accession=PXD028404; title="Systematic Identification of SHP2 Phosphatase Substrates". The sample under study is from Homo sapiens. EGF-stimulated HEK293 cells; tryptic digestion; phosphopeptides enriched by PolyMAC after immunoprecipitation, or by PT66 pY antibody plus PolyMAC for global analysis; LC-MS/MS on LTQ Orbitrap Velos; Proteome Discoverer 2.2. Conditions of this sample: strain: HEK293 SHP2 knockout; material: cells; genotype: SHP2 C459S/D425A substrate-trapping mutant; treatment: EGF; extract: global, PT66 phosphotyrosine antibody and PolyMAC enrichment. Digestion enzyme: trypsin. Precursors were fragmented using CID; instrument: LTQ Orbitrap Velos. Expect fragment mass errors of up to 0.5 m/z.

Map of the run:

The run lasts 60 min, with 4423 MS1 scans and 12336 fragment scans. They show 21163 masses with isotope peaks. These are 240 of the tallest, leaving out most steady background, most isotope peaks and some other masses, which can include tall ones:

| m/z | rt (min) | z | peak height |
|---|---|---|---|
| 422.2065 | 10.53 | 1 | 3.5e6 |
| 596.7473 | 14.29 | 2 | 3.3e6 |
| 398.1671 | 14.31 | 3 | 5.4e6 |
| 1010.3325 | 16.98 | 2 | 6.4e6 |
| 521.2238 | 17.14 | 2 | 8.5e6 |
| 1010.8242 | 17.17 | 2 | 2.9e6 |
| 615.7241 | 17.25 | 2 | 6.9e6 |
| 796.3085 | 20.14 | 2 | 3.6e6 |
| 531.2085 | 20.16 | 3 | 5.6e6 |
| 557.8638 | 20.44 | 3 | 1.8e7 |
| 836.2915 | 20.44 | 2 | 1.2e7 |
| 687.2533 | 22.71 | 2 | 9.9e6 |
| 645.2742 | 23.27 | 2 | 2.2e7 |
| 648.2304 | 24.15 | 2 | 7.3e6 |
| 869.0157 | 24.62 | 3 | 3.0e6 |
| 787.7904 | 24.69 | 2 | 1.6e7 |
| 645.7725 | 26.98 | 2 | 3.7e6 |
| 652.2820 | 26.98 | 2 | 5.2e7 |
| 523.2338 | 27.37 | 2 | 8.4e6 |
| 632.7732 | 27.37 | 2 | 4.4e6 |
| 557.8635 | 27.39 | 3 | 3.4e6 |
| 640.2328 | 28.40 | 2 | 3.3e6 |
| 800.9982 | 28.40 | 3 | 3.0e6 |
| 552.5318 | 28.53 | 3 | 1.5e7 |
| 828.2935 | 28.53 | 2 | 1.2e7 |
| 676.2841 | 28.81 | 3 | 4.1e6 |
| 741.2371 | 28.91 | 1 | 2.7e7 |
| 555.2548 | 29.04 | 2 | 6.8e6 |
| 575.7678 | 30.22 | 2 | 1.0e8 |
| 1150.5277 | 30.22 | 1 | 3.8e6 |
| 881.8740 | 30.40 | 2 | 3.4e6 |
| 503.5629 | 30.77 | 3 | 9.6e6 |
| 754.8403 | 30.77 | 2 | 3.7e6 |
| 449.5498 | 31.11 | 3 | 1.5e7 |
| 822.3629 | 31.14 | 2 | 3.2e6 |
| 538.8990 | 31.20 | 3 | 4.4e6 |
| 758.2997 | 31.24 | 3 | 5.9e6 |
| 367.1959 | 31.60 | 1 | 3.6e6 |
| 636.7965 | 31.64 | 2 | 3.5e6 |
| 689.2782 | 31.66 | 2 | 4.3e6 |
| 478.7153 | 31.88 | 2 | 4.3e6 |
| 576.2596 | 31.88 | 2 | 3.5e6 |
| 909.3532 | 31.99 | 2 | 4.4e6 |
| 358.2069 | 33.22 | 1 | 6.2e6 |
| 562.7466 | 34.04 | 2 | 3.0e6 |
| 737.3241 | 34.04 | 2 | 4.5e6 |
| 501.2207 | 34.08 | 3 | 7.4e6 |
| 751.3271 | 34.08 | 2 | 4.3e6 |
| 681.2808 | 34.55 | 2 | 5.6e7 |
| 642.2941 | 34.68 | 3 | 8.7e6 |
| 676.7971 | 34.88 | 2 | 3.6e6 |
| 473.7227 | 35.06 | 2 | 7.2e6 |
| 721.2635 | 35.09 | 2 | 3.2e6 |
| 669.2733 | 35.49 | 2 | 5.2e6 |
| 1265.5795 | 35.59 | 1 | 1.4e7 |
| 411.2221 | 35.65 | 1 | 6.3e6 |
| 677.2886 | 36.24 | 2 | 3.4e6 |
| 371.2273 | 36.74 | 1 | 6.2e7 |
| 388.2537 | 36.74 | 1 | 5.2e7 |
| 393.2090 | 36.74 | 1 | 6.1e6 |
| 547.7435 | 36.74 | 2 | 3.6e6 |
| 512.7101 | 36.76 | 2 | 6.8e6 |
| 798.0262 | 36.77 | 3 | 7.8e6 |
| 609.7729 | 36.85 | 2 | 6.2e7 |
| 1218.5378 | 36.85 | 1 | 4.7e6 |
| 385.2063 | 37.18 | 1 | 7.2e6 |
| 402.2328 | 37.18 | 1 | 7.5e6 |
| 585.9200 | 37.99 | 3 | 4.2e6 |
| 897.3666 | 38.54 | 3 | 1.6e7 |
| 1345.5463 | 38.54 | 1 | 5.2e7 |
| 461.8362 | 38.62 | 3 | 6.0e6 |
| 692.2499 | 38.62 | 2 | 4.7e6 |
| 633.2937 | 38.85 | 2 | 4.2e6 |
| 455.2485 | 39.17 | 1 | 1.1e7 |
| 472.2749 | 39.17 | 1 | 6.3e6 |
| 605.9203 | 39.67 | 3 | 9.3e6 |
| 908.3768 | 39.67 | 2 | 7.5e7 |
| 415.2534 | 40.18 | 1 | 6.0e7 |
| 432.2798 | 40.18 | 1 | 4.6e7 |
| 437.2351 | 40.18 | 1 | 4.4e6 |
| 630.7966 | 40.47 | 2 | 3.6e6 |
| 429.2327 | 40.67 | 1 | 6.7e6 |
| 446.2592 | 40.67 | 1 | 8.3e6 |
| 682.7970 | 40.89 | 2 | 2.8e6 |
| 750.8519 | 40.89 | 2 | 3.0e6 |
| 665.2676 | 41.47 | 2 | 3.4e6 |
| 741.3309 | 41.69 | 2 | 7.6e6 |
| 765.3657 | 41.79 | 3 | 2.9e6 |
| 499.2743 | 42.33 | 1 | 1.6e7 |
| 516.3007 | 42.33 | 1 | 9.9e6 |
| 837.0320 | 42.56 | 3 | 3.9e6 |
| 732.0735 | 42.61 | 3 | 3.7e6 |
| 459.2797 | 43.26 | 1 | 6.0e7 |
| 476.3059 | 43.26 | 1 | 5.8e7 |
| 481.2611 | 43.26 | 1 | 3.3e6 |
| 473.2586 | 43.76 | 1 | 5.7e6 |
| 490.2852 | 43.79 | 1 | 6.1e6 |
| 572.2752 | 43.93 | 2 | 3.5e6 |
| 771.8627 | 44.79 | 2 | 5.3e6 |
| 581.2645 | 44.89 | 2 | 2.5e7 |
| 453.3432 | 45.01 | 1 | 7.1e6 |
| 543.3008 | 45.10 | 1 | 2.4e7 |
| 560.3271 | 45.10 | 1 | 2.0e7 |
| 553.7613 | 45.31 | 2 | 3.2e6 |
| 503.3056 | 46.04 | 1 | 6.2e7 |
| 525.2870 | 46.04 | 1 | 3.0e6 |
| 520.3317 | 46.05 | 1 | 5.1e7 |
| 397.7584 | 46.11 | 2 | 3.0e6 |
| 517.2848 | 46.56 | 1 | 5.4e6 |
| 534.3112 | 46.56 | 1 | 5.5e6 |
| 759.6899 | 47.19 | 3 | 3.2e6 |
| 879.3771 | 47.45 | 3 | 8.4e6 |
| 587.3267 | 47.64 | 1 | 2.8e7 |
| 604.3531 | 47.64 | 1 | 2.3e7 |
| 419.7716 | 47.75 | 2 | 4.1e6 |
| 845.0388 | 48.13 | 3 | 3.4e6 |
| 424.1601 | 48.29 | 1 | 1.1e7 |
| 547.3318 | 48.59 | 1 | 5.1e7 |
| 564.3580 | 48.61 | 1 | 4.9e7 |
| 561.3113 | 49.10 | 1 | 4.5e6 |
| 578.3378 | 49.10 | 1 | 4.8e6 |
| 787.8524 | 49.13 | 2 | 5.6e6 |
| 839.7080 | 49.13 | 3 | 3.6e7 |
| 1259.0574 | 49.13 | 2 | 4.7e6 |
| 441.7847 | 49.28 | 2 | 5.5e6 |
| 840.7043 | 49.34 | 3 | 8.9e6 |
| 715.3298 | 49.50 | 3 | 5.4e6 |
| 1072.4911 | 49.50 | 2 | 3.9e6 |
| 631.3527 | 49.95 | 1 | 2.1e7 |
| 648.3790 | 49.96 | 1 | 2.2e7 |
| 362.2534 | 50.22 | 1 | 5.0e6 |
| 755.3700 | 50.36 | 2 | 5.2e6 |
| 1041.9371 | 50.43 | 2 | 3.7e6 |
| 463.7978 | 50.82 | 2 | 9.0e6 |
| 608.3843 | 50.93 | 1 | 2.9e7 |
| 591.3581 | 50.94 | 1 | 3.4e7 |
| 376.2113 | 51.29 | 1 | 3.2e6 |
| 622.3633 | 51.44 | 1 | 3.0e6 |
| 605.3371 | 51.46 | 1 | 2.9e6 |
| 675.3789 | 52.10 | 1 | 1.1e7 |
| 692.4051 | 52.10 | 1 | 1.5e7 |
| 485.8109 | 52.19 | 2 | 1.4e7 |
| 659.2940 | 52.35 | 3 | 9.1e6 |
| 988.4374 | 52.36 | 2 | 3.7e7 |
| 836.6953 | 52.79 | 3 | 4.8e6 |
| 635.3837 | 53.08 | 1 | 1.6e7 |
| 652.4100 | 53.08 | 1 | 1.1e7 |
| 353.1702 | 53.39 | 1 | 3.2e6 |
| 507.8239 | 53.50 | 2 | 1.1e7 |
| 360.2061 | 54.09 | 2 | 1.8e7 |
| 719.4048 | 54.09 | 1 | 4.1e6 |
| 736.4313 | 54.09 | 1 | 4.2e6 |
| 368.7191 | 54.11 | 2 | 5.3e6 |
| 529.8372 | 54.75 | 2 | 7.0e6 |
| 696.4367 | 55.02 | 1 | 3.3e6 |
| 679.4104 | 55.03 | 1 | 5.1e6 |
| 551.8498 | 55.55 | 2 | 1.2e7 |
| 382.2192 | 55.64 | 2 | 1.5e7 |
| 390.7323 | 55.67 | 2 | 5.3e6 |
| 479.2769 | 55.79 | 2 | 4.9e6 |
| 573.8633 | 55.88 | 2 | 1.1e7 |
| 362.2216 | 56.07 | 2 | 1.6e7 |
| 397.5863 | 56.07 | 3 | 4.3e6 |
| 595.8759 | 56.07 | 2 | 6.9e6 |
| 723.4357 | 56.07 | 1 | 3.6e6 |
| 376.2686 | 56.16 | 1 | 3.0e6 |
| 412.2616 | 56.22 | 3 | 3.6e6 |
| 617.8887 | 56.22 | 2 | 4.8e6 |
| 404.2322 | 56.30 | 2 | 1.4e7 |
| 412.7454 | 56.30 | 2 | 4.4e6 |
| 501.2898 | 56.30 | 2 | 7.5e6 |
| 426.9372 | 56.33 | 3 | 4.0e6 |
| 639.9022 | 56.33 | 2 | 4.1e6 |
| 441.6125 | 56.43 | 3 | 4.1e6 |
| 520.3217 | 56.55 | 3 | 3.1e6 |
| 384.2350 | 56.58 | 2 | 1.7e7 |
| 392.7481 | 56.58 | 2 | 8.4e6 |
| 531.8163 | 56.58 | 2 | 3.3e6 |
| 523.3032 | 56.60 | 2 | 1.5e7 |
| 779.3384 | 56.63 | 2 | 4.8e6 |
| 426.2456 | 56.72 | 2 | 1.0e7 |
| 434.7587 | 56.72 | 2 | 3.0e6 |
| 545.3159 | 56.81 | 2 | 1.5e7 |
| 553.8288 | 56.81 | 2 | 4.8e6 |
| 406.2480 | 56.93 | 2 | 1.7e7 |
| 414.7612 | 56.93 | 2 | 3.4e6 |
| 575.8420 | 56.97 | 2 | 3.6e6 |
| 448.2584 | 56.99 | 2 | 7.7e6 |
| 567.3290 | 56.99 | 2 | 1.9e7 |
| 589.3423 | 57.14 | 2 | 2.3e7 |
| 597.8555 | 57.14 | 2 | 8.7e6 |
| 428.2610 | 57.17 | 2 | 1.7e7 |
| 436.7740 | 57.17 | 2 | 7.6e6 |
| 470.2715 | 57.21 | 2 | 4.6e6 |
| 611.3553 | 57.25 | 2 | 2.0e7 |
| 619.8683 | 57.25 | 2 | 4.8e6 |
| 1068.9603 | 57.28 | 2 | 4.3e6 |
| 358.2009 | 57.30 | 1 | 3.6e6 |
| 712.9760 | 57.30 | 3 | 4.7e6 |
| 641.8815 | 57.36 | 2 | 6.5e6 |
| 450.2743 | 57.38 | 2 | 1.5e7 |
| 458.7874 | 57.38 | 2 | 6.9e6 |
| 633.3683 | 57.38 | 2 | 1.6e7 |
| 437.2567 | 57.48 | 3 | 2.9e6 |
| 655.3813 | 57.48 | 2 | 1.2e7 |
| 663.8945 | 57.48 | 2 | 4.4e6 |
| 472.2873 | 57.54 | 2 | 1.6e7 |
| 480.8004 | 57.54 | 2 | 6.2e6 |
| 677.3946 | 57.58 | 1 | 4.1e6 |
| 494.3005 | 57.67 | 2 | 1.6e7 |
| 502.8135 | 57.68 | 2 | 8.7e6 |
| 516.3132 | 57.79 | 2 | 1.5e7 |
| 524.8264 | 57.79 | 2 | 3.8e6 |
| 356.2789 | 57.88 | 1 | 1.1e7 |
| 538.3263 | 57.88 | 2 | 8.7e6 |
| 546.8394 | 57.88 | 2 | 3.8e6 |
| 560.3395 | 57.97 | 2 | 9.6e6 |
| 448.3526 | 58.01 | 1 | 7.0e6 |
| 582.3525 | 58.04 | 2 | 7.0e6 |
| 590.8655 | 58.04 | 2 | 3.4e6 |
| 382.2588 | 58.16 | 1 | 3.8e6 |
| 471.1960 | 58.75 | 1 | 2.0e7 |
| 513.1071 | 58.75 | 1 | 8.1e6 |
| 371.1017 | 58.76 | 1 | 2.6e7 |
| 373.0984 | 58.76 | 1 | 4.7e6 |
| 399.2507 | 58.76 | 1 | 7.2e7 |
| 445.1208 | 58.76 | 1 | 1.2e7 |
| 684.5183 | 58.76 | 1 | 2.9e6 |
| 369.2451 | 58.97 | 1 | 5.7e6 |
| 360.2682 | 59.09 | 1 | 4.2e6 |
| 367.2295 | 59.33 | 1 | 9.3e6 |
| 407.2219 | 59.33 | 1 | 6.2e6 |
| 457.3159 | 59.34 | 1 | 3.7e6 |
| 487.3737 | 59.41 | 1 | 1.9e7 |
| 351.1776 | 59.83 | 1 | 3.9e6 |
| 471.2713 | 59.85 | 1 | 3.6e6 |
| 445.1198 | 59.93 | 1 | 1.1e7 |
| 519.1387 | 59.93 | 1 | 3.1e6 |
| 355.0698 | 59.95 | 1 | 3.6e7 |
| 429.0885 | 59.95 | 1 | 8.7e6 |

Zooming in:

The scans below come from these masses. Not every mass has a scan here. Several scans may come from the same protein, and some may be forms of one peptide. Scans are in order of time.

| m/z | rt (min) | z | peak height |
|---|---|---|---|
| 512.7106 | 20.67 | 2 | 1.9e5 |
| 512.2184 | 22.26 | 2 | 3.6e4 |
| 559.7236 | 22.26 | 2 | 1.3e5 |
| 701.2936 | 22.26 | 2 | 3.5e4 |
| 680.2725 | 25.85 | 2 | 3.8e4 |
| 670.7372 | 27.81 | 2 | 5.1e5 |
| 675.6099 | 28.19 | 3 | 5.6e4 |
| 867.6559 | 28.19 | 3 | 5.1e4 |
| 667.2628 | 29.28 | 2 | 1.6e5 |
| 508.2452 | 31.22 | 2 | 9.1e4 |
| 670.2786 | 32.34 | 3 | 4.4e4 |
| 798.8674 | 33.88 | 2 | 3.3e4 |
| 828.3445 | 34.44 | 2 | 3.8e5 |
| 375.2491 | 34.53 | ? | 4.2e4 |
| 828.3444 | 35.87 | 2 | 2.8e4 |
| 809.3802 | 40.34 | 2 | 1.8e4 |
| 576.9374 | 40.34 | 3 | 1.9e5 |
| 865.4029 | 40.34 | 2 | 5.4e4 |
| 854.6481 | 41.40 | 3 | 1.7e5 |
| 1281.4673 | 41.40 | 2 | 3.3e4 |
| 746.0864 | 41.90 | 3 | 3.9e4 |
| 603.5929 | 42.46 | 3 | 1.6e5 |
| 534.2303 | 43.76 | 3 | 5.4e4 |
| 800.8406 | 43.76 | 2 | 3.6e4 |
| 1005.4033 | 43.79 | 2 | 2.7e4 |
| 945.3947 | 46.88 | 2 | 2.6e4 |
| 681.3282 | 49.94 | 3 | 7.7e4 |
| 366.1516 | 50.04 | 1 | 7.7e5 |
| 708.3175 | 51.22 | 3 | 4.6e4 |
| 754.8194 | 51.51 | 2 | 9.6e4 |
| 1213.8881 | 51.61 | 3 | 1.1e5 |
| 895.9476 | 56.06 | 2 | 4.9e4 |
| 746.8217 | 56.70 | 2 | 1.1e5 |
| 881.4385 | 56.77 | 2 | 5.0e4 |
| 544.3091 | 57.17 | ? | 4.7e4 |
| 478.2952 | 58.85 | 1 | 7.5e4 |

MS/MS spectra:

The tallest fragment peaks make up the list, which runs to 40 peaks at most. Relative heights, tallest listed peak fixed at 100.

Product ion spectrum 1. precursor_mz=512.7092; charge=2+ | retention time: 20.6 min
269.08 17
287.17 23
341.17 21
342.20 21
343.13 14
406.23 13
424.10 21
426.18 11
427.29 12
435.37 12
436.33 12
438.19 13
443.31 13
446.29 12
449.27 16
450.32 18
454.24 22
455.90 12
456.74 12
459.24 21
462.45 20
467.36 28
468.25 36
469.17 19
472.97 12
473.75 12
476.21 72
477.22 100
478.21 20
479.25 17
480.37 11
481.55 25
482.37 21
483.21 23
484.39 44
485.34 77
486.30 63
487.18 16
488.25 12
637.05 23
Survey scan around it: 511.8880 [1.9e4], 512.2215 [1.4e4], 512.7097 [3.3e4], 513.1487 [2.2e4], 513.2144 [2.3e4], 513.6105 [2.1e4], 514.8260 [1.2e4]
Best hit: (pyro)-QVY(ph)DAHTK 0.50; AVDPGENS(ph)R 0.05; another sequence or form 0.45
What each peak is (best match): a3 (426.18), b3 (454.24)

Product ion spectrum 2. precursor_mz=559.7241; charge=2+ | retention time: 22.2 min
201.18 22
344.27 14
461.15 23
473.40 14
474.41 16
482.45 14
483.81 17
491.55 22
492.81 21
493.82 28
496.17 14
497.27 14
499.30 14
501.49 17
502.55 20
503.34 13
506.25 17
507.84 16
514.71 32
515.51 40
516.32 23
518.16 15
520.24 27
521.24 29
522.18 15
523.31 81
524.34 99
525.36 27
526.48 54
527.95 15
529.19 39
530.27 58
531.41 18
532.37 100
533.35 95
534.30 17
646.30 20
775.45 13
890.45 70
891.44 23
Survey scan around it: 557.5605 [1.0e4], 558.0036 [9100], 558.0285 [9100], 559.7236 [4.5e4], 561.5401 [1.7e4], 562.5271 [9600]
Best hit: DIDENAY(ph)AK 0.99
What each peak is: a2 or y2-NH3 (201.18), b3 (344.27), y3 (461.15), b4 (473.40), y8++ (502.55), y4 (532.37), y5 (646.30), y6 (775.45), y7 (890.45), y7 iso1 (891.44)

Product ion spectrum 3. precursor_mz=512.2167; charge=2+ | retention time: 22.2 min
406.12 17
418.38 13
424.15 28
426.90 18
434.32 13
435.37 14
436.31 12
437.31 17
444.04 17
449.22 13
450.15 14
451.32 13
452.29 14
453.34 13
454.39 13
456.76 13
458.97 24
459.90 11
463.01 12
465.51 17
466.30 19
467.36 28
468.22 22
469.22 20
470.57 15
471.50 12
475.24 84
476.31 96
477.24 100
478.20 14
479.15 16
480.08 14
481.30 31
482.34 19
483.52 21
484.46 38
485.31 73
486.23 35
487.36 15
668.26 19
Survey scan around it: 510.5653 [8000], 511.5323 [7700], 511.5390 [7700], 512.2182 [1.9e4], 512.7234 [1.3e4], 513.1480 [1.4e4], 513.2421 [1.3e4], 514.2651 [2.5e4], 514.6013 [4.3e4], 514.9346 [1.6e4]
Best hit: VANAS(ph)YYR 0.30; VANASYY(ph)R 0.30; VANASY(ph)YR 0.25
What each peak is (best match): y4 or b6-H2O (668.26)

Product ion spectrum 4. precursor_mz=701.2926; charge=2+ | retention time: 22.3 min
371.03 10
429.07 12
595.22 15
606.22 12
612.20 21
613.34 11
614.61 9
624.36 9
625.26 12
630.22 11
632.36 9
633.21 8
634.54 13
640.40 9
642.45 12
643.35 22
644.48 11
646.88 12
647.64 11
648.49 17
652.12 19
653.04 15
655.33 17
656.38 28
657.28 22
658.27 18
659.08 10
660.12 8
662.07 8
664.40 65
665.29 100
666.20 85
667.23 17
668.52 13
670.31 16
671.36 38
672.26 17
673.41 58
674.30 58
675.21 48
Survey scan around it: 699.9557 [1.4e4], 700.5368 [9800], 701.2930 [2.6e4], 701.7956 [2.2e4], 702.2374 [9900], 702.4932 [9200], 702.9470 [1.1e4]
Best hit: VLTEGS(ph)DQESEK 0.45; VLT(ph)EGSDQESEK 0.35; VLTEGSDQES(ph)EK 0.10
What each peak is (best match): none

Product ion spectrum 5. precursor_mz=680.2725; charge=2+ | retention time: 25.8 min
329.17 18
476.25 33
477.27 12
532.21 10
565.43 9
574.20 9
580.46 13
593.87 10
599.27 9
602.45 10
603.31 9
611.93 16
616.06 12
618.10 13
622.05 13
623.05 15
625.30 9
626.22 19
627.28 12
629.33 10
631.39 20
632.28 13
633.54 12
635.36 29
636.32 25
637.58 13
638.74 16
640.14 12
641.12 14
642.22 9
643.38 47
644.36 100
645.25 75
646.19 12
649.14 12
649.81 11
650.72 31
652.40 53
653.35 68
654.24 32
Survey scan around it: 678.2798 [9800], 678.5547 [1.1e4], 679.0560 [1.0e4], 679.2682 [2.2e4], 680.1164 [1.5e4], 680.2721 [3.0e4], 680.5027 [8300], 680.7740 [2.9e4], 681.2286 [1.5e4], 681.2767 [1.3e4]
Best hit: SLY(ph)DRPASY(ph)K 0.35; SLYDRPAS(ph)Y(ph)K 0.25; S(ph)LYDRPASY(ph)K 0.15; SLY(ph)DRPAS(ph)YK 0.05; another sequence or form 0.20
What each peak is (best match): y5 (645.25), y5 iso1 (646.19)

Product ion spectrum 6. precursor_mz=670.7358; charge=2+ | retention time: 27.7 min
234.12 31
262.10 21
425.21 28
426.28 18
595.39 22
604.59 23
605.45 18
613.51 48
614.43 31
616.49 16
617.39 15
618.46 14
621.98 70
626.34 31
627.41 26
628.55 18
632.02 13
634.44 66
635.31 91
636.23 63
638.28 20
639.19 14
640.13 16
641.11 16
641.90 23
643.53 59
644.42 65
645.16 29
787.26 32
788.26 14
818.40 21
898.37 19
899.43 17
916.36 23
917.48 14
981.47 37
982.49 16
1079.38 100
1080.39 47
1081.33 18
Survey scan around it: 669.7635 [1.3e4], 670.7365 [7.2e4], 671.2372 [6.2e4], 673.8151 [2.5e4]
Best hit: NFYES(ph)DDDQK 0.90
What each peak is: a2 (234.12), b2 (262.10), b3 (425.21), prec-H3PO4++ (621.98), y6 (787.26), y6 iso1 (788.26), y7-H3PO4 (818.40), y7-H2O (898.37), y7 (916.36), y7 iso1 (917.48), y8-H3PO4 (981.47), y8-H3PO4 iso1 (982.49), y8 (1079.38), y8 iso1 (1080.39)

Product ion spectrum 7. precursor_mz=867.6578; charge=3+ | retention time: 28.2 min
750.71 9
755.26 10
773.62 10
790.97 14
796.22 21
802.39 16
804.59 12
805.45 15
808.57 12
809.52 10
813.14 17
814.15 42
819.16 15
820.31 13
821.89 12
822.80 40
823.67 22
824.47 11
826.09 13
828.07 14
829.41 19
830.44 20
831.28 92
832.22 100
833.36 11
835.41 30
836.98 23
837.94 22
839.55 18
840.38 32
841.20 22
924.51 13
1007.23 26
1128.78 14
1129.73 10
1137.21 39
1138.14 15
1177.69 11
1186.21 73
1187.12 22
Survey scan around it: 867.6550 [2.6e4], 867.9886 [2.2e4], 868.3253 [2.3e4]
Best hit: TEDGGEFEEGASENNAKES(ph)S(ph)PEK 0.25; TEDGGEFEEGAS(ph)ENNAKESS(ph)PEK 0.25; TEDGGEFEEGAS(ph)ENNAKES(ph)SPEK 0.05; another sequence or form 0.45
What each peak is (best match): y14++ (804.59), prec-H3PO4+++ (835.41), y17++ (1007.23), y21-H3PO4++ (1137.21), y21++ (1186.21)

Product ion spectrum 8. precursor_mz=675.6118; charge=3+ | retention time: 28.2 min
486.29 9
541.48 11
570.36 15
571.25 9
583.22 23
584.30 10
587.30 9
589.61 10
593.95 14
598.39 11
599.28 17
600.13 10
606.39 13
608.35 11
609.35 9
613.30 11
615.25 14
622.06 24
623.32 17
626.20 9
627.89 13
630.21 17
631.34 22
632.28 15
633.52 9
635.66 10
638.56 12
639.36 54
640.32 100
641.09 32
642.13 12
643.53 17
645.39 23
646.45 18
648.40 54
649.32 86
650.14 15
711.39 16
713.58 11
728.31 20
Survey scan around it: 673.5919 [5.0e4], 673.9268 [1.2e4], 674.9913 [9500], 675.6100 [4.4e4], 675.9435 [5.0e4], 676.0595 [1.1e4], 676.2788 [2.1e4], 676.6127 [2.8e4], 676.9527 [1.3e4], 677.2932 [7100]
Best hit: INEELESQY(ph)QQSM(ox)DSK 0.75; INEELES(ph)QYQQSM(ox)DSK 0.10
What each peak is (best match): b4 (486.29), y5 (583.22), y5 iso1 (584.30), b9++ (593.95), b5 (599.28), y10++ (649.32), y6 or b6-NH3 (711.39), b6 (728.31)

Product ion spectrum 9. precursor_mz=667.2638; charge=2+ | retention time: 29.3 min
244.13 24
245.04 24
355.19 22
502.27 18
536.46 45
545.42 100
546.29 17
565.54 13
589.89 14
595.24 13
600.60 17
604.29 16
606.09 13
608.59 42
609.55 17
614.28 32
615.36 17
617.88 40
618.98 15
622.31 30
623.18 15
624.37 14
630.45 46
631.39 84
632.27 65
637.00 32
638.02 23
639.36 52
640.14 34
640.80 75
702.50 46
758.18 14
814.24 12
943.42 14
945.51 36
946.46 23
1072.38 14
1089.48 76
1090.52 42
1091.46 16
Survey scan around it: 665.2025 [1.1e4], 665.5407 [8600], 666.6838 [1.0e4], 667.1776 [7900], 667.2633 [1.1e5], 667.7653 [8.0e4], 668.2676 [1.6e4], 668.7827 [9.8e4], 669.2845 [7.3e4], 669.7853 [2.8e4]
Best hit: DEGSY(ph)SLEEPK 0.99
What each peak is: y2 (244.13), b2 (245.04), y3-H2O (355.19), y4 (502.27), y9++ (545.42), y6 (702.50), b7-H2O (814.24), b8-H2O (943.42), y7 (945.51), y7 iso1 (946.46), b9-H2O or y9-NH3 (1072.38), y9 (1089.48), y9 iso1 (1090.52)

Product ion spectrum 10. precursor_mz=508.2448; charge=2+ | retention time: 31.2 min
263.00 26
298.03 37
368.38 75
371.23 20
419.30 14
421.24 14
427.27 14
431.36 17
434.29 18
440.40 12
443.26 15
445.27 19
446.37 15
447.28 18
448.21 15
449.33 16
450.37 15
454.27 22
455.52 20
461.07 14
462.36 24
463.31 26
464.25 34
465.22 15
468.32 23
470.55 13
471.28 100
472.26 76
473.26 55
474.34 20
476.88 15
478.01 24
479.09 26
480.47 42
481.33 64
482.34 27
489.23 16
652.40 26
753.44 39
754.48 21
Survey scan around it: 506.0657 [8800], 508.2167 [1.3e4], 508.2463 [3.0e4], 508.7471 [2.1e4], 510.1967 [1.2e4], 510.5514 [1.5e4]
Best hit: none found

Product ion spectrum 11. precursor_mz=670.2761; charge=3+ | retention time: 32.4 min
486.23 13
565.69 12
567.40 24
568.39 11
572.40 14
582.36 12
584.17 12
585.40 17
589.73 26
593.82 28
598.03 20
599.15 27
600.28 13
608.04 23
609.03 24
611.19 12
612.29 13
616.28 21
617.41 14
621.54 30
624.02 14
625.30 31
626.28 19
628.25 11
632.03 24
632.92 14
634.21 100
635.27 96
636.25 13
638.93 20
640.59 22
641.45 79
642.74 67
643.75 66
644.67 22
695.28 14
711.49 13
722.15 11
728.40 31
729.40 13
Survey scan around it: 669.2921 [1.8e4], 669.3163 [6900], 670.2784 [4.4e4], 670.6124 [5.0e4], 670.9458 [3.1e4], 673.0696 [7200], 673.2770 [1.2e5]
Best hit: INEELESQY(ph)QQSMDSK 0.80; INEELES(ph)QYQQSMDSK 0.05
What each peak is (best match): b4 (486.23), y5 (567.40), y5 iso1 (568.39), b9++ (593.82), y9++ (598.03), y10++ (641.45), y6 (695.28), b6 (728.40), b6 iso1 (729.40)

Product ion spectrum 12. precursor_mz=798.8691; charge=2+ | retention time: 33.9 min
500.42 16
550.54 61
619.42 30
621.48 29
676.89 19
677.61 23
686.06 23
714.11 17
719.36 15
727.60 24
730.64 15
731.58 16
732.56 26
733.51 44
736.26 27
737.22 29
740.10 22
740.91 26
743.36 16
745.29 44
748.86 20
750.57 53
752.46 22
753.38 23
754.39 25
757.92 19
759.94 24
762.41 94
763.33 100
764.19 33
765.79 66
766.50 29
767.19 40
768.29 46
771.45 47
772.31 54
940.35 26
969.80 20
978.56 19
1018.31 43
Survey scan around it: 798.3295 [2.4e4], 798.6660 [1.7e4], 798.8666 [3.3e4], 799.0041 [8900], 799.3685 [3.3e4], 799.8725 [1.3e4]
Best hit: LLEGEDAHLT(ph)QYK 0.65; LLEGEDAHLTQY(ph)K 0.30
What each peak is (best match): y4 (619.42), y10++ (621.48), y11++ (686.06), y5 (732.56), y6-H3PO4 (771.45), b9 (978.56)

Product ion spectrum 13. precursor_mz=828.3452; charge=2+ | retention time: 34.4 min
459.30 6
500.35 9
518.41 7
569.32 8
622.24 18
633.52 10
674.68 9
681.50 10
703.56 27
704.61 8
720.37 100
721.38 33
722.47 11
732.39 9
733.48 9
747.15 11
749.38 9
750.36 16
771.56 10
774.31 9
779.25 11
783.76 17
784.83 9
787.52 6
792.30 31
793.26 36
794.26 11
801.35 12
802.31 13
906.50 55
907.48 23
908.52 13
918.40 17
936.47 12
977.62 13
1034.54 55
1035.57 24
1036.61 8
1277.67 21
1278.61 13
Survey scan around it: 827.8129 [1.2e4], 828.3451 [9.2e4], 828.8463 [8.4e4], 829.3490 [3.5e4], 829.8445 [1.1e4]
Best hit: YSGAY(ph)GASVSDEELK 0.98
What each peak is: y4-H2O (500.35), y4 (518.41), b5 (622.24), y5 (633.52), y13++ (703.56), y6 (720.37), y6 iso1 (721.38), b7-H2O (732.39), y14++ (747.15), b7 (750.36), y8 (906.50), y8 iso1 (907.48), b9-H2O (918.40), b9 (936.47), y9 (977.62), y10 (1034.54), y10 iso1 (1035.57), y11 (1277.67), y11 iso1 (1278.61)

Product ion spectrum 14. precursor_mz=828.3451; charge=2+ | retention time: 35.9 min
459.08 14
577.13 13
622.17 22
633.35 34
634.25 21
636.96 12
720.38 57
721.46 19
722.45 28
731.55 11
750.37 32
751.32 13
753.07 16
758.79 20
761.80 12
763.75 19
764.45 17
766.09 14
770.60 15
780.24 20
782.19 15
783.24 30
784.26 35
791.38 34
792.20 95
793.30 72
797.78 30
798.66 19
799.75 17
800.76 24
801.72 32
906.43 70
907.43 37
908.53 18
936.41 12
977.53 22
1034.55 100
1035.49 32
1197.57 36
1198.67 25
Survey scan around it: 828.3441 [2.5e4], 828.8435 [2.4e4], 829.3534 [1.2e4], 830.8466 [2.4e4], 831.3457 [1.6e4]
The same precursor as scan 13. A modification may sit on another residue here, which would move the fragments between the two sites. The peaks in common include scan 13's b5, b7, b9, y5, y6, y8, y9 and y10.
Best hit: YS(ph)GAYGASVSDEELK 0.60; Y(ph)SGAYGASVSDEELK 0.30
What each peak is (best match): b4 (459.08), b5 (622.17), y5 (633.35), y6 (720.38), y6 iso1 (721.46), b7 (750.37), b7 iso1 (751.32), y8 (906.43), y8 iso1 (907.43), b9 (936.41), y9 (977.53), y10 (1034.55), y10 iso1 (1035.49), y11 (1197.57), y11 iso1 (1198.67)

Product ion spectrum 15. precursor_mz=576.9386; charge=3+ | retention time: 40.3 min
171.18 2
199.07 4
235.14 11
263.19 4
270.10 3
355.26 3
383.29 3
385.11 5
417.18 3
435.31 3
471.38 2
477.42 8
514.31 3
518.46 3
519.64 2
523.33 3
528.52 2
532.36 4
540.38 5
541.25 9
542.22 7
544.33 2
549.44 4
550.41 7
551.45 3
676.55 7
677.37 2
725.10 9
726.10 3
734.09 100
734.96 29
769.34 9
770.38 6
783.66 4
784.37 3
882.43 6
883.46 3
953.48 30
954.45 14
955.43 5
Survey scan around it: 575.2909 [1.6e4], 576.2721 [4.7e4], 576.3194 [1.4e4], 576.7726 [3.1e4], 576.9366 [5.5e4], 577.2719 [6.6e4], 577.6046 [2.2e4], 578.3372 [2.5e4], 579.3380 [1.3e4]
Best hit: YVDSEGHLY(ph)TVPIR 0.75; YVDSEGHLYT(ph)VPIR 0.10
What each peak is (best match): a2 (235.14), b2 (263.19), y3 (385.11), y7++ (471.38), y11++ (676.55), y12-H2O++ (725.10), y12++ (734.09), b13-H2O++ or b13-NH3++ (769.34), y13++ (783.66)

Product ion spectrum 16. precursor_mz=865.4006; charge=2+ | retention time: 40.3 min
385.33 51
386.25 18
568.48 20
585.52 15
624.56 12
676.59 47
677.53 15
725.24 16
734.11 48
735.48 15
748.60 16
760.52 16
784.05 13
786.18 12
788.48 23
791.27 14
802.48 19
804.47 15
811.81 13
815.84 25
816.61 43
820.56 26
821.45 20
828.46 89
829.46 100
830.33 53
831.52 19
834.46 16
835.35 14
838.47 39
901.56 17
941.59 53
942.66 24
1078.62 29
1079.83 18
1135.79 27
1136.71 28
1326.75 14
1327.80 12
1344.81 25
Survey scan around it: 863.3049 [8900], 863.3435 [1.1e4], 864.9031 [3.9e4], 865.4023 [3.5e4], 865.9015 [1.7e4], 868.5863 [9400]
Best hit: YVDSEGHLY(ph)TVPIR selected as M+1 0.98
What each peak is: y3 (385.33), y3 iso1 (386.25), y5-NH3 or y9++ (568.48), y5 (585.52), y11++ (676.59), y12++ (734.11), b7 (788.48), y6 (828.46), b8 (901.56), y7 (941.59), y7 iso1 (942.66), y8 (1078.62), y9 (1135.79), b11-H2O (1326.75), b11-H2O iso1 (1327.80), b11 (1344.81)

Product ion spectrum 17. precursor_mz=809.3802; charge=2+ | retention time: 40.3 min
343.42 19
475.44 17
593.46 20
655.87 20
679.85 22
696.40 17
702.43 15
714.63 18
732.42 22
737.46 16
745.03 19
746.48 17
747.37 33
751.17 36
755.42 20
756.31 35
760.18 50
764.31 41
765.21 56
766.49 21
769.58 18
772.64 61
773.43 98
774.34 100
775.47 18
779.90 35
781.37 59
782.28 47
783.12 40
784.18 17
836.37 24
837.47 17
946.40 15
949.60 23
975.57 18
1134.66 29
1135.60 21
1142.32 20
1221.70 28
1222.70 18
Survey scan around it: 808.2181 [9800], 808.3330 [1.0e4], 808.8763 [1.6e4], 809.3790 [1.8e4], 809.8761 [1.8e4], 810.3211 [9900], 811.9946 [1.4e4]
Best hit: GPGLASGQLY(ph)SYPAR selected as M+1 0.80; GPGLASGQLYS(ph)YPAR selected as M+1 0.15
What each peak is (best match): y3 (343.42), y7++ (475.44), y5 (593.46), y6 (836.37), y7 (949.60), y9 (1134.66), y9 iso1 (1135.60), y10 (1221.70), y10 iso1 (1222.70)

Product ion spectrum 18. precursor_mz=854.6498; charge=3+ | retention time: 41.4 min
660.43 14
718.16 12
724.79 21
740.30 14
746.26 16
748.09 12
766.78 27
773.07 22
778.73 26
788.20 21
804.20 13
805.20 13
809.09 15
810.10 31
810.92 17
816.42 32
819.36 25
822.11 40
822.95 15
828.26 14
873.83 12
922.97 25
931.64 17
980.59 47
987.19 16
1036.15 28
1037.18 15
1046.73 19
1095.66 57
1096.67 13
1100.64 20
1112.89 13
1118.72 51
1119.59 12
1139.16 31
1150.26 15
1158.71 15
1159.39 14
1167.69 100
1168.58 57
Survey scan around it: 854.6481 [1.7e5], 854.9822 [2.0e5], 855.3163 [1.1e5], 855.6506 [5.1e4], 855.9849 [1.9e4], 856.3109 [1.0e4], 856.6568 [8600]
Best hit: DLGSTEDGDGT(ph)DDFLT(ph)DKEDEK 0.85; another sequence or form 0.15
What each peak is: y10++ (660.43), b7 or y11++ (718.16), b15++ (810.10), y21+++ (816.42), prec-H3PO4+++ (822.11), y15++ (922.97), y16++ (980.59), y18++ (1095.66), y20-H3PO4++ (1118.72), y19++ (1139.16), y20++ (1167.69)

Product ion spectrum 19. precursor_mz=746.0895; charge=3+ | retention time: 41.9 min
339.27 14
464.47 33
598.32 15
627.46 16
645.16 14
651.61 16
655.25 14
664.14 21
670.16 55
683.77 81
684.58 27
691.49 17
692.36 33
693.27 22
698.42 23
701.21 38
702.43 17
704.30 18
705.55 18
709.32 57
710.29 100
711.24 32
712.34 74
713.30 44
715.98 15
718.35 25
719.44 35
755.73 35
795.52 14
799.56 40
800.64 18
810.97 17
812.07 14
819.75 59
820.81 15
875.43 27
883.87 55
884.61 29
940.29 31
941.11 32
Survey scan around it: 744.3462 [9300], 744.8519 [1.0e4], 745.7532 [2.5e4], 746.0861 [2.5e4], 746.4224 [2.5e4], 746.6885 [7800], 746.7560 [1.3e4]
Best hit: DGALLIAGSEAPKRGSILSKPR 0.30; another sequence or form 0.70
What each peak is: b4-H2O (339.27), y18+++ (627.46), y12++ (655.25), y17++ (883.87)

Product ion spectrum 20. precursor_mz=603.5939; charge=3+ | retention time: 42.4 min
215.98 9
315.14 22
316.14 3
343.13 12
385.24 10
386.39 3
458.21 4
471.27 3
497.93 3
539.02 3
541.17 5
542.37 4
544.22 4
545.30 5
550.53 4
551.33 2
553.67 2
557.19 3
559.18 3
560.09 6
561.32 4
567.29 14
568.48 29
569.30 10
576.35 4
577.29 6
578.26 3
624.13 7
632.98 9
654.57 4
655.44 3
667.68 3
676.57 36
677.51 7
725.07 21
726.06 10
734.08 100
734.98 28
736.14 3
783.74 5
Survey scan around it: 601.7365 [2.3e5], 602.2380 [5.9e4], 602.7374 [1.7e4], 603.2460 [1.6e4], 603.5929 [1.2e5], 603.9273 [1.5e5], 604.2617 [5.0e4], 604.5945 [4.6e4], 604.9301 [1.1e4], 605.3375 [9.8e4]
Best hit: Y(ph)VDSEGHLY(ph)TVPIR 0.95
What each peak is: a1 (215.98), a2 (315.14), b2 (343.13), y3 (385.24), y3 iso1 (386.39), b3 (458.21), y7++ (471.27), b4 (545.30), y5-H2O (567.29), y9++ or y5-NH3 (568.48), y10++ (632.98), y11++ (676.57), y12-H2O++ (725.07), y12++ (734.08)

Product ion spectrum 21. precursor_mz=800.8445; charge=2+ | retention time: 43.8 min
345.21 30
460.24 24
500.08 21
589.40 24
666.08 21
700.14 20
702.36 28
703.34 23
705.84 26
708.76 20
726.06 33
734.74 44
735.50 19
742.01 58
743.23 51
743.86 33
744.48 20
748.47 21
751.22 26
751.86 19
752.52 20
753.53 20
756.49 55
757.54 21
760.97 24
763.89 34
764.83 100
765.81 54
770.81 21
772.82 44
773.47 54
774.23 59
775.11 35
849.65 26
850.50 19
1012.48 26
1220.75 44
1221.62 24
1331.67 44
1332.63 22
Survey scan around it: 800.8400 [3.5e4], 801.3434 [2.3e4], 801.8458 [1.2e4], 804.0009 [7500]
Best hit: DHQY(ph)QFLEDAVR 0.99
What each peak is: y3 (345.21), y4 (460.24), y5 (589.40), y10-H2O++ (666.08), y6 (702.36), b5 (752.52), y7 (849.65), b7 (1012.48), y9 (1220.75), y9 iso1 (1221.62)

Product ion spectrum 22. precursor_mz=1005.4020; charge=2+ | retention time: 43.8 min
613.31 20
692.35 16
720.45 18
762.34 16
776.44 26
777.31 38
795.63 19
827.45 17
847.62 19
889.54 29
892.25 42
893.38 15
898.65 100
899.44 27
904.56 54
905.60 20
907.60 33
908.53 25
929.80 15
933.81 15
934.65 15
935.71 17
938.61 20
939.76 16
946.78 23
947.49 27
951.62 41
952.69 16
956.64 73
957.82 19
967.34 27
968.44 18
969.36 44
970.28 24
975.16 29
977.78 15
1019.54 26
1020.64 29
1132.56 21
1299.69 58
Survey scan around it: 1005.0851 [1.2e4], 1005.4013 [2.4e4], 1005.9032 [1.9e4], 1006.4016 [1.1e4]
Best hit: EEDGS(ph)LS(ph)LDGADSTGVVAK 0.90
What each peak is: b6-H3PO4 (613.31), y8 (776.44), y17-H3PO4++ (827.45), y9 (847.62), y18-H3PO4++ (892.25), y10 (904.56), y10 iso1 (905.60), prec-H3PO4++ (956.64), y11 (1019.54), y12 (1132.56), y13 (1299.69)

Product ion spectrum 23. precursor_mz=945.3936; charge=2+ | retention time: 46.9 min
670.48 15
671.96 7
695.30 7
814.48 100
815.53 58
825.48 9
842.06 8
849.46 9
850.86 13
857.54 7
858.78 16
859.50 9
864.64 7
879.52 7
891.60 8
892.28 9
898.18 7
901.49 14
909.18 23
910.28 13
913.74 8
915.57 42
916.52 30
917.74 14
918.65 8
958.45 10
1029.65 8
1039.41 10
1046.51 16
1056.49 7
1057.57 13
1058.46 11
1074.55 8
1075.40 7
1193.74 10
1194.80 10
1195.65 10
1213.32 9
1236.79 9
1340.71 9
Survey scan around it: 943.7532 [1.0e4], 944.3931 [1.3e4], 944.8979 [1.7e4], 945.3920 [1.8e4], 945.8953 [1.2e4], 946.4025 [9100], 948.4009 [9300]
Best hit: TAC[+58.0055]TNFM[+15.9949]MTPY[+79.9663]VVTR selected as M+1 0.85; another sequence or form 0.15
What each peak is: y6 (814.48), y6 iso1 (815.53), b7-H2O (825.48), y7 (915.57), y7 iso1 (916.52), y8 (1046.51), b9-H2O (1057.57), y9 (1193.74), y10 (1340.71)

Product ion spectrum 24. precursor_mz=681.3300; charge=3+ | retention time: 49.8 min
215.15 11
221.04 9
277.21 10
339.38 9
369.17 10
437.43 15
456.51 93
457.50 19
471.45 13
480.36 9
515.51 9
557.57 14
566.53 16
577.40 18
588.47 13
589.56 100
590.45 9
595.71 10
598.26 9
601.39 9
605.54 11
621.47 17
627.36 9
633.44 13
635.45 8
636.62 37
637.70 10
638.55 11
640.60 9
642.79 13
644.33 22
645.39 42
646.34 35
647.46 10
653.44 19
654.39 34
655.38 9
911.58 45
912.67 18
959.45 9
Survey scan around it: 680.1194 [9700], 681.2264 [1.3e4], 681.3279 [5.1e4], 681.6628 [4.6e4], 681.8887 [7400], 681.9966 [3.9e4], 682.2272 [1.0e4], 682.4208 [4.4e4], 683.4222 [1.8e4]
Best hit: EEPPS(ph)PIEATPPQSLLEK 0.60; another sequence or form 0.40
What each peak is: y8++ (456.51), b10++ (566.53), y5 (589.56), y5 iso1 (590.45), b12-H2O++ or y12-H2O++ (654.39), y8 (911.58), y8 iso1 (912.67), b8 (959.45)

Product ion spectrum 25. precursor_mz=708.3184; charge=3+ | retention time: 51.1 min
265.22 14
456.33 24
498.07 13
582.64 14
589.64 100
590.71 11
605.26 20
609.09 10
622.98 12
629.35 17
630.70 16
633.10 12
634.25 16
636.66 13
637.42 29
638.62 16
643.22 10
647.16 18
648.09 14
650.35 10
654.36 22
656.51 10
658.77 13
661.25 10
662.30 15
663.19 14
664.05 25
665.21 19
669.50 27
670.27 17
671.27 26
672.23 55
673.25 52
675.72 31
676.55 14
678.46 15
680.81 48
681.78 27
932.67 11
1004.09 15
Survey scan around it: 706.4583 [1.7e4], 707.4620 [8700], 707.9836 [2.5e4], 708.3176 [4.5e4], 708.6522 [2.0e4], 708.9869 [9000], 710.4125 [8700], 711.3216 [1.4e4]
Best hit: EEPPS(ph)PIEAT(ph)PPQSLLEK selected as M+1 0.60; another sequence or form 0.40
What each peak is: y8++ (456.33), y9-H3PO4++ (498.07), y10++ (582.64), y5 (589.64), y5 iso1 (590.71), y11++ (647.16), b12-H3PO4++ or y12-H3PO4++ (654.36), prec-H3PO4+++ (675.72), y16++ (932.67)

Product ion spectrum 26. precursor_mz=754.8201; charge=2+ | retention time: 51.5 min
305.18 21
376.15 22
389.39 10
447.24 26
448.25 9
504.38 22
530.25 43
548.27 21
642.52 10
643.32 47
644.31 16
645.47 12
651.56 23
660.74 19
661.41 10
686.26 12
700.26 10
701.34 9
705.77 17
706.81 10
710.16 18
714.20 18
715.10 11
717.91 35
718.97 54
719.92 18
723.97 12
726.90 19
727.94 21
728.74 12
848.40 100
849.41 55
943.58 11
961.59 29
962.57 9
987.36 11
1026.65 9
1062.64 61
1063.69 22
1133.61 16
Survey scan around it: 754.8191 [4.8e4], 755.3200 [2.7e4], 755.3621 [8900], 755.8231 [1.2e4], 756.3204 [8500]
Best hit: (ac)-M(ox)DAATLTY(ph)DTLR 0.80; (ac)-M(ox)DAATLT(ph)YDTLR 0.20
What each peak is (best match): b2 (305.18), b3 (376.15), y3 (389.39), b4 (447.24), b4 iso1 (448.25), y4 (504.38), b5-H2O (530.25), b5 (548.27), b6-H2O (643.32), b6-H2O iso1 (644.31), y11-H2O++ (651.56), b6 (661.41), y6 (848.40), y6 iso1 (849.41), y7 (961.59), y7 iso1 (962.57), b8-H2O (987.36), y8 (1062.64), y8 iso1 (1063.69), y9 (1133.61)

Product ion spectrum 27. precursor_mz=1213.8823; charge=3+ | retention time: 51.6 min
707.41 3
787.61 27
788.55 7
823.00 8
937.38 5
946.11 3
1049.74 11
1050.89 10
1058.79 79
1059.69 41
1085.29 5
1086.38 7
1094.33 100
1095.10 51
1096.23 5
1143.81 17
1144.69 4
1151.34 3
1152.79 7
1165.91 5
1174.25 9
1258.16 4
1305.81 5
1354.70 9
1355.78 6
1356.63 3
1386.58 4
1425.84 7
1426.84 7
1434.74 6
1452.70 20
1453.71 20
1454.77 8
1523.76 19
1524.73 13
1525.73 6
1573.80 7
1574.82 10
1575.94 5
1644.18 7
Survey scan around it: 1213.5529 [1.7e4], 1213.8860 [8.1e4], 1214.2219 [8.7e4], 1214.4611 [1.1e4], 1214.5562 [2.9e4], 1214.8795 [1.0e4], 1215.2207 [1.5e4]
Best hit: LAS[+79.9663]PSGSTSSGLEVVAPEGTSAPGGGPGTLDDSATIC[+58.0055]R 0.30; LASPSGS[+79.9663]TSSGLEVVAPEGTSAPGGGPGTLDDSATIC[+58.0055]R 0.10; LASPS[+79.9663]GSTSSGLEVVAPEGTSAPGGGPGTLDDSATIC[+58.0055]R 0.05; LASPSGSTSS[+79.9663]GLEVVAPEGTSAPGGGPGTLDDSATIC[+58.0055]R 0.05; another sequence or form 0.50
What each peak is (best match): y22++ (1058.79), y23++ (1094.33), y24++ (1143.81), y26++ (1258.16), y27-H2O++ (1305.81), b15-H3PO4 (1354.70), b15-H3PO4 iso1 (1355.78), y29++ (1386.58), b16-H3PO4 (1425.84), b16-H3PO4 iso1 (1426.84), b15-H2O (1434.74), b15 (1452.70), b15 iso1 (1453.71), b16 (1523.76), b16 iso1 (1524.73), y16 (1574.82), y16 iso1 (1575.94)

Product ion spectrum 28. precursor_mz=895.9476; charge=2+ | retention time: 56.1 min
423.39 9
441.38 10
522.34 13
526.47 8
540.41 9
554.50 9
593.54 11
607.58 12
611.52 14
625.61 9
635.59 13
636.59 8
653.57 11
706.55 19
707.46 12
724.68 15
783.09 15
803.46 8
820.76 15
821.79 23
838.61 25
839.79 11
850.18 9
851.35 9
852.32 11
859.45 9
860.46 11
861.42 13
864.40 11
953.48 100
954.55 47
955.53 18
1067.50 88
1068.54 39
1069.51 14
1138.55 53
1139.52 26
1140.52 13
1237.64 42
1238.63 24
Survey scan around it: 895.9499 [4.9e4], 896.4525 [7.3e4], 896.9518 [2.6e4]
Best hit: ILLTLVANPY(ph)SYTDK 0.50; ILLTLVANPYS(ph)YTDK 0.25; ILLTLVANPYSY(ph)TDK 0.15; ILLTLVANPYSYT(ph)DK 0.05
What each peak is (best match): b4-H2O (423.39), b4 (441.38), b5 (554.50), a6 (625.61), b6-H2O (635.59), b6 (653.57), b7-H2O (706.55), b7 (724.68), y13++ (783.09), b8 (838.61), b8 iso1 (839.79), y7 (953.48), y7 iso1 (954.55), y8 (1067.50), y8 iso1 (1068.54), y9 (1138.55), y9 iso1 (1139.52), y10 (1237.64), y10 iso1 (1238.63)

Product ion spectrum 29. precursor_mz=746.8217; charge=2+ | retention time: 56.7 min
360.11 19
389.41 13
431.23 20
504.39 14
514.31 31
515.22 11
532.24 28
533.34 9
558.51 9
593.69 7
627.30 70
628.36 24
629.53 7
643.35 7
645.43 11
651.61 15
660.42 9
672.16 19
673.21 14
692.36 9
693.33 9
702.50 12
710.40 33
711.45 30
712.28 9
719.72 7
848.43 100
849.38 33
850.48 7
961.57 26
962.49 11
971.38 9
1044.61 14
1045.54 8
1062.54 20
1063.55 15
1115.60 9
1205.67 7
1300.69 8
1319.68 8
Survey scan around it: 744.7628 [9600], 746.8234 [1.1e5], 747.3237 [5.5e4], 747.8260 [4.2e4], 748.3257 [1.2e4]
Best hit: (ac)-MDAATLTY(ph)DTLR 0.95
What each peak is: b3 (360.11), y3 (389.41), b4 (431.23), y4 (504.39), b5-H2O (514.31), b5-H2O iso1 (515.22), b5 (532.24), b5 iso1 (533.34), y9-H2O++ (558.51), b6-H2O (627.30), b6-H2O iso1 (628.36), b6 (645.43), y11++ (660.42), y6 (848.43), y6 iso1 (849.38), y7 (961.57), y7 iso1 (962.49), b8-H2O (971.38), y8-H2O (1044.61), y8 (1062.54), y8 iso1 (1063.55), y9-H2O (1115.60), b10 (1205.67), y11 (1319.68)

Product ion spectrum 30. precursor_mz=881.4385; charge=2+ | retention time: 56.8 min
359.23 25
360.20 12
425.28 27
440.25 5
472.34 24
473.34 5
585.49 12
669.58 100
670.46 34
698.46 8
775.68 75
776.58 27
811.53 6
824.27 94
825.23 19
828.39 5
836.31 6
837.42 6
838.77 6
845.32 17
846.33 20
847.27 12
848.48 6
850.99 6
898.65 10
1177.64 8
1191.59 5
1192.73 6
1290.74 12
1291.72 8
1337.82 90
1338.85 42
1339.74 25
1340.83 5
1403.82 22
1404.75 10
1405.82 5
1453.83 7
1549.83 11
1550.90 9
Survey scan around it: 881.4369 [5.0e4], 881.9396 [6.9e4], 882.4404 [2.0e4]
Best hit: DPPDPY(ph)VSLLLLPDK 0.99
What each peak is: y3 (359.23), b4 (425.28), y4 (472.34), y4 iso1 (473.34), y5 (585.49), y11++ (669.58), y6 (698.46), y13++ (775.68), y7 (811.53), y14++ (824.27), a7 (836.31), b7-H2O (846.33), b7-H2O iso1 (847.27), y8 (898.65), b10 (1177.64), b11 (1290.74), b11 iso1 (1291.72), y11 (1337.82), y11 iso1 (1338.85), b12 (1403.82), b12 iso1 (1404.75), y13 (1549.83), y13 iso1 (1550.90)

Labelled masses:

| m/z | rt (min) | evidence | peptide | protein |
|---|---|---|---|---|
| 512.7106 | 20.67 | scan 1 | (pyro)-QVY(ph)DAHTK (uncertain) | CAV1, if the peptide is right |
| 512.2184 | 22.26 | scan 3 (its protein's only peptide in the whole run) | VANAS(ph)YYR (site uncertain) | U2SURP (rests on one peptide) |
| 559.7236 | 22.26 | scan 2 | DIDENAY(ph)AK | PSMD2 |
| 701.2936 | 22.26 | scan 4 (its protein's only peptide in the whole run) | VLTEGS(ph)DQESEK (site uncertain) | ZNF660 (rests on one peptide) |
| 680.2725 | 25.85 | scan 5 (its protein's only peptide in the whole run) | SLY(ph)DRPASY(ph)K (site uncertain) | PDGFRA (rests on one peptide) |
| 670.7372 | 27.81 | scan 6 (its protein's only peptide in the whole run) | NFYES(ph)DDDQK | AP3B1 (rests on one peptide) |
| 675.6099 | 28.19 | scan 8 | INEELESQY(ph)QQSM(ox)DSK (site uncertain) | SMAP |
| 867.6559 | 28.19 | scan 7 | TEDGGEFEEGASENNAKES(ph)S(ph)PEK (only a guess) | HTATSF1, if the peptide is right |
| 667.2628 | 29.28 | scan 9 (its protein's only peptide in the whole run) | DEGSY(ph)SLEEPK | SDC1 (rests on one peptide) |
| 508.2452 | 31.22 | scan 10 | unassigned | - |
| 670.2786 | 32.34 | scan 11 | INEELESQY(ph)QQSMDSK (site uncertain) | SMAP |
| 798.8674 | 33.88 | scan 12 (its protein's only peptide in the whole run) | LLEGEDAHLT(ph)QYK (site uncertain) | KRT17 (or a close relative), a contaminant (rests on one peptide) |
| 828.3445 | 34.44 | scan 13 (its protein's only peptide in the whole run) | YSGAY(ph)GASVSDEELK | CHCHD3 (rests on one peptide) |
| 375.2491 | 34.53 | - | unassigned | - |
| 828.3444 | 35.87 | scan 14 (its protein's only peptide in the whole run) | YS(ph)GAYGASVSDEELK (site uncertain) | CHCHD3 (rests on one peptide) |
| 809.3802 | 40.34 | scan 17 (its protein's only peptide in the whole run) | GPGLASGQLY(ph)SYPAR selected as M+1 (site uncertain) | DPF2 (rests on one peptide) |
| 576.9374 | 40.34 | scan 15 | YVDSEGHLY(ph)TVPIR (site uncertain) | CAV1 |
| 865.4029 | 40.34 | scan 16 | YVDSEGHLY(ph)TVPIR selected as M+1 | CAV1 |
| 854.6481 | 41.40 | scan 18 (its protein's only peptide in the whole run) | DLGSTEDGDGT(ph)DDFLT(ph)DKEDEK | SURF2 (rests on one peptide) |
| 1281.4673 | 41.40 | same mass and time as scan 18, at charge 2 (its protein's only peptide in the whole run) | DLGSTEDGDGT(ph)DDFLT(ph)DKEDEK | SURF2 (rests on one peptide) |
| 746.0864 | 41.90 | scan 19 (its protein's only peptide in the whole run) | DGALLIAGSEAPKRGSILSKPR (only a guess) | KCNQ2, if the peptide is right (rests on one peptide) |
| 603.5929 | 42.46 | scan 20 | Y(ph)VDSEGHLY(ph)TVPIR | CAV1 |
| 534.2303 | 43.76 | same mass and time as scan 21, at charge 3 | DHQY(ph)QFLEDAVR | TRIM28 |
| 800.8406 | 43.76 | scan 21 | DHQY(ph)QFLEDAVR | TRIM28 |
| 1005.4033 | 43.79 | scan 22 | EEDGS(ph)LS(ph)LDGADSTGVVAK | TRIM28 |
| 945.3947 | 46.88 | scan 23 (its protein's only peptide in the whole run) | TAC[+58.0055]TNFM[+15.9949]MTPY[+79.9663]VVTR selected as M+1 | MAPK9 (rests on one peptide) |
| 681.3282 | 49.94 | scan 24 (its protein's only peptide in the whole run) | EEPPS(ph)PIEATPPQSLLEK (uncertain) | PHF2, if the peptide is right (rests on one peptide) |
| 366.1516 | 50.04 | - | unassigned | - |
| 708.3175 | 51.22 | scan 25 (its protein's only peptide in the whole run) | EEPPS(ph)PIEAT(ph)PPQSLLEK selected as M+1 (uncertain) | PHF2, if the peptide is right (rests on one peptide) |
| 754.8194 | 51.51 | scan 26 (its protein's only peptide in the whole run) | (ac)-M(ox)DAATLTY(ph)DTLR (site uncertain) | ATG4B (rests on one peptide) |
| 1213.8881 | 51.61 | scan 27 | LAS[+79.9663]PSGSTSSGLEVVAPEGTSAPGGGPGTLDDSATIC[+58.0055]R (only a guess) | TRIM28, if the peptide is right |
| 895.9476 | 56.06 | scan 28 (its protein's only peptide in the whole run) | ILLTLVANPY(ph)SYTDK (site uncertain) | URB1 (rests on one peptide) |
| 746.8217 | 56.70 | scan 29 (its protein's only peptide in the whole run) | (ac)-MDAATLTY(ph)DTLR | ATG4B (rests on one peptide) |
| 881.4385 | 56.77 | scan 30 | DPPDPY(ph)VSLLLLPDK | ESYT1 |
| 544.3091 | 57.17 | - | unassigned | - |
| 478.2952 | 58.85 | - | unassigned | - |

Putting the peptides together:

- Scans 21 and 22: 2 peptides of Transcription intermediary factor 1-beta (TRIM28, Q13263). These scans cover residues 239-250 and 677-695 of its 835 residues. Scan 27 may belong here too.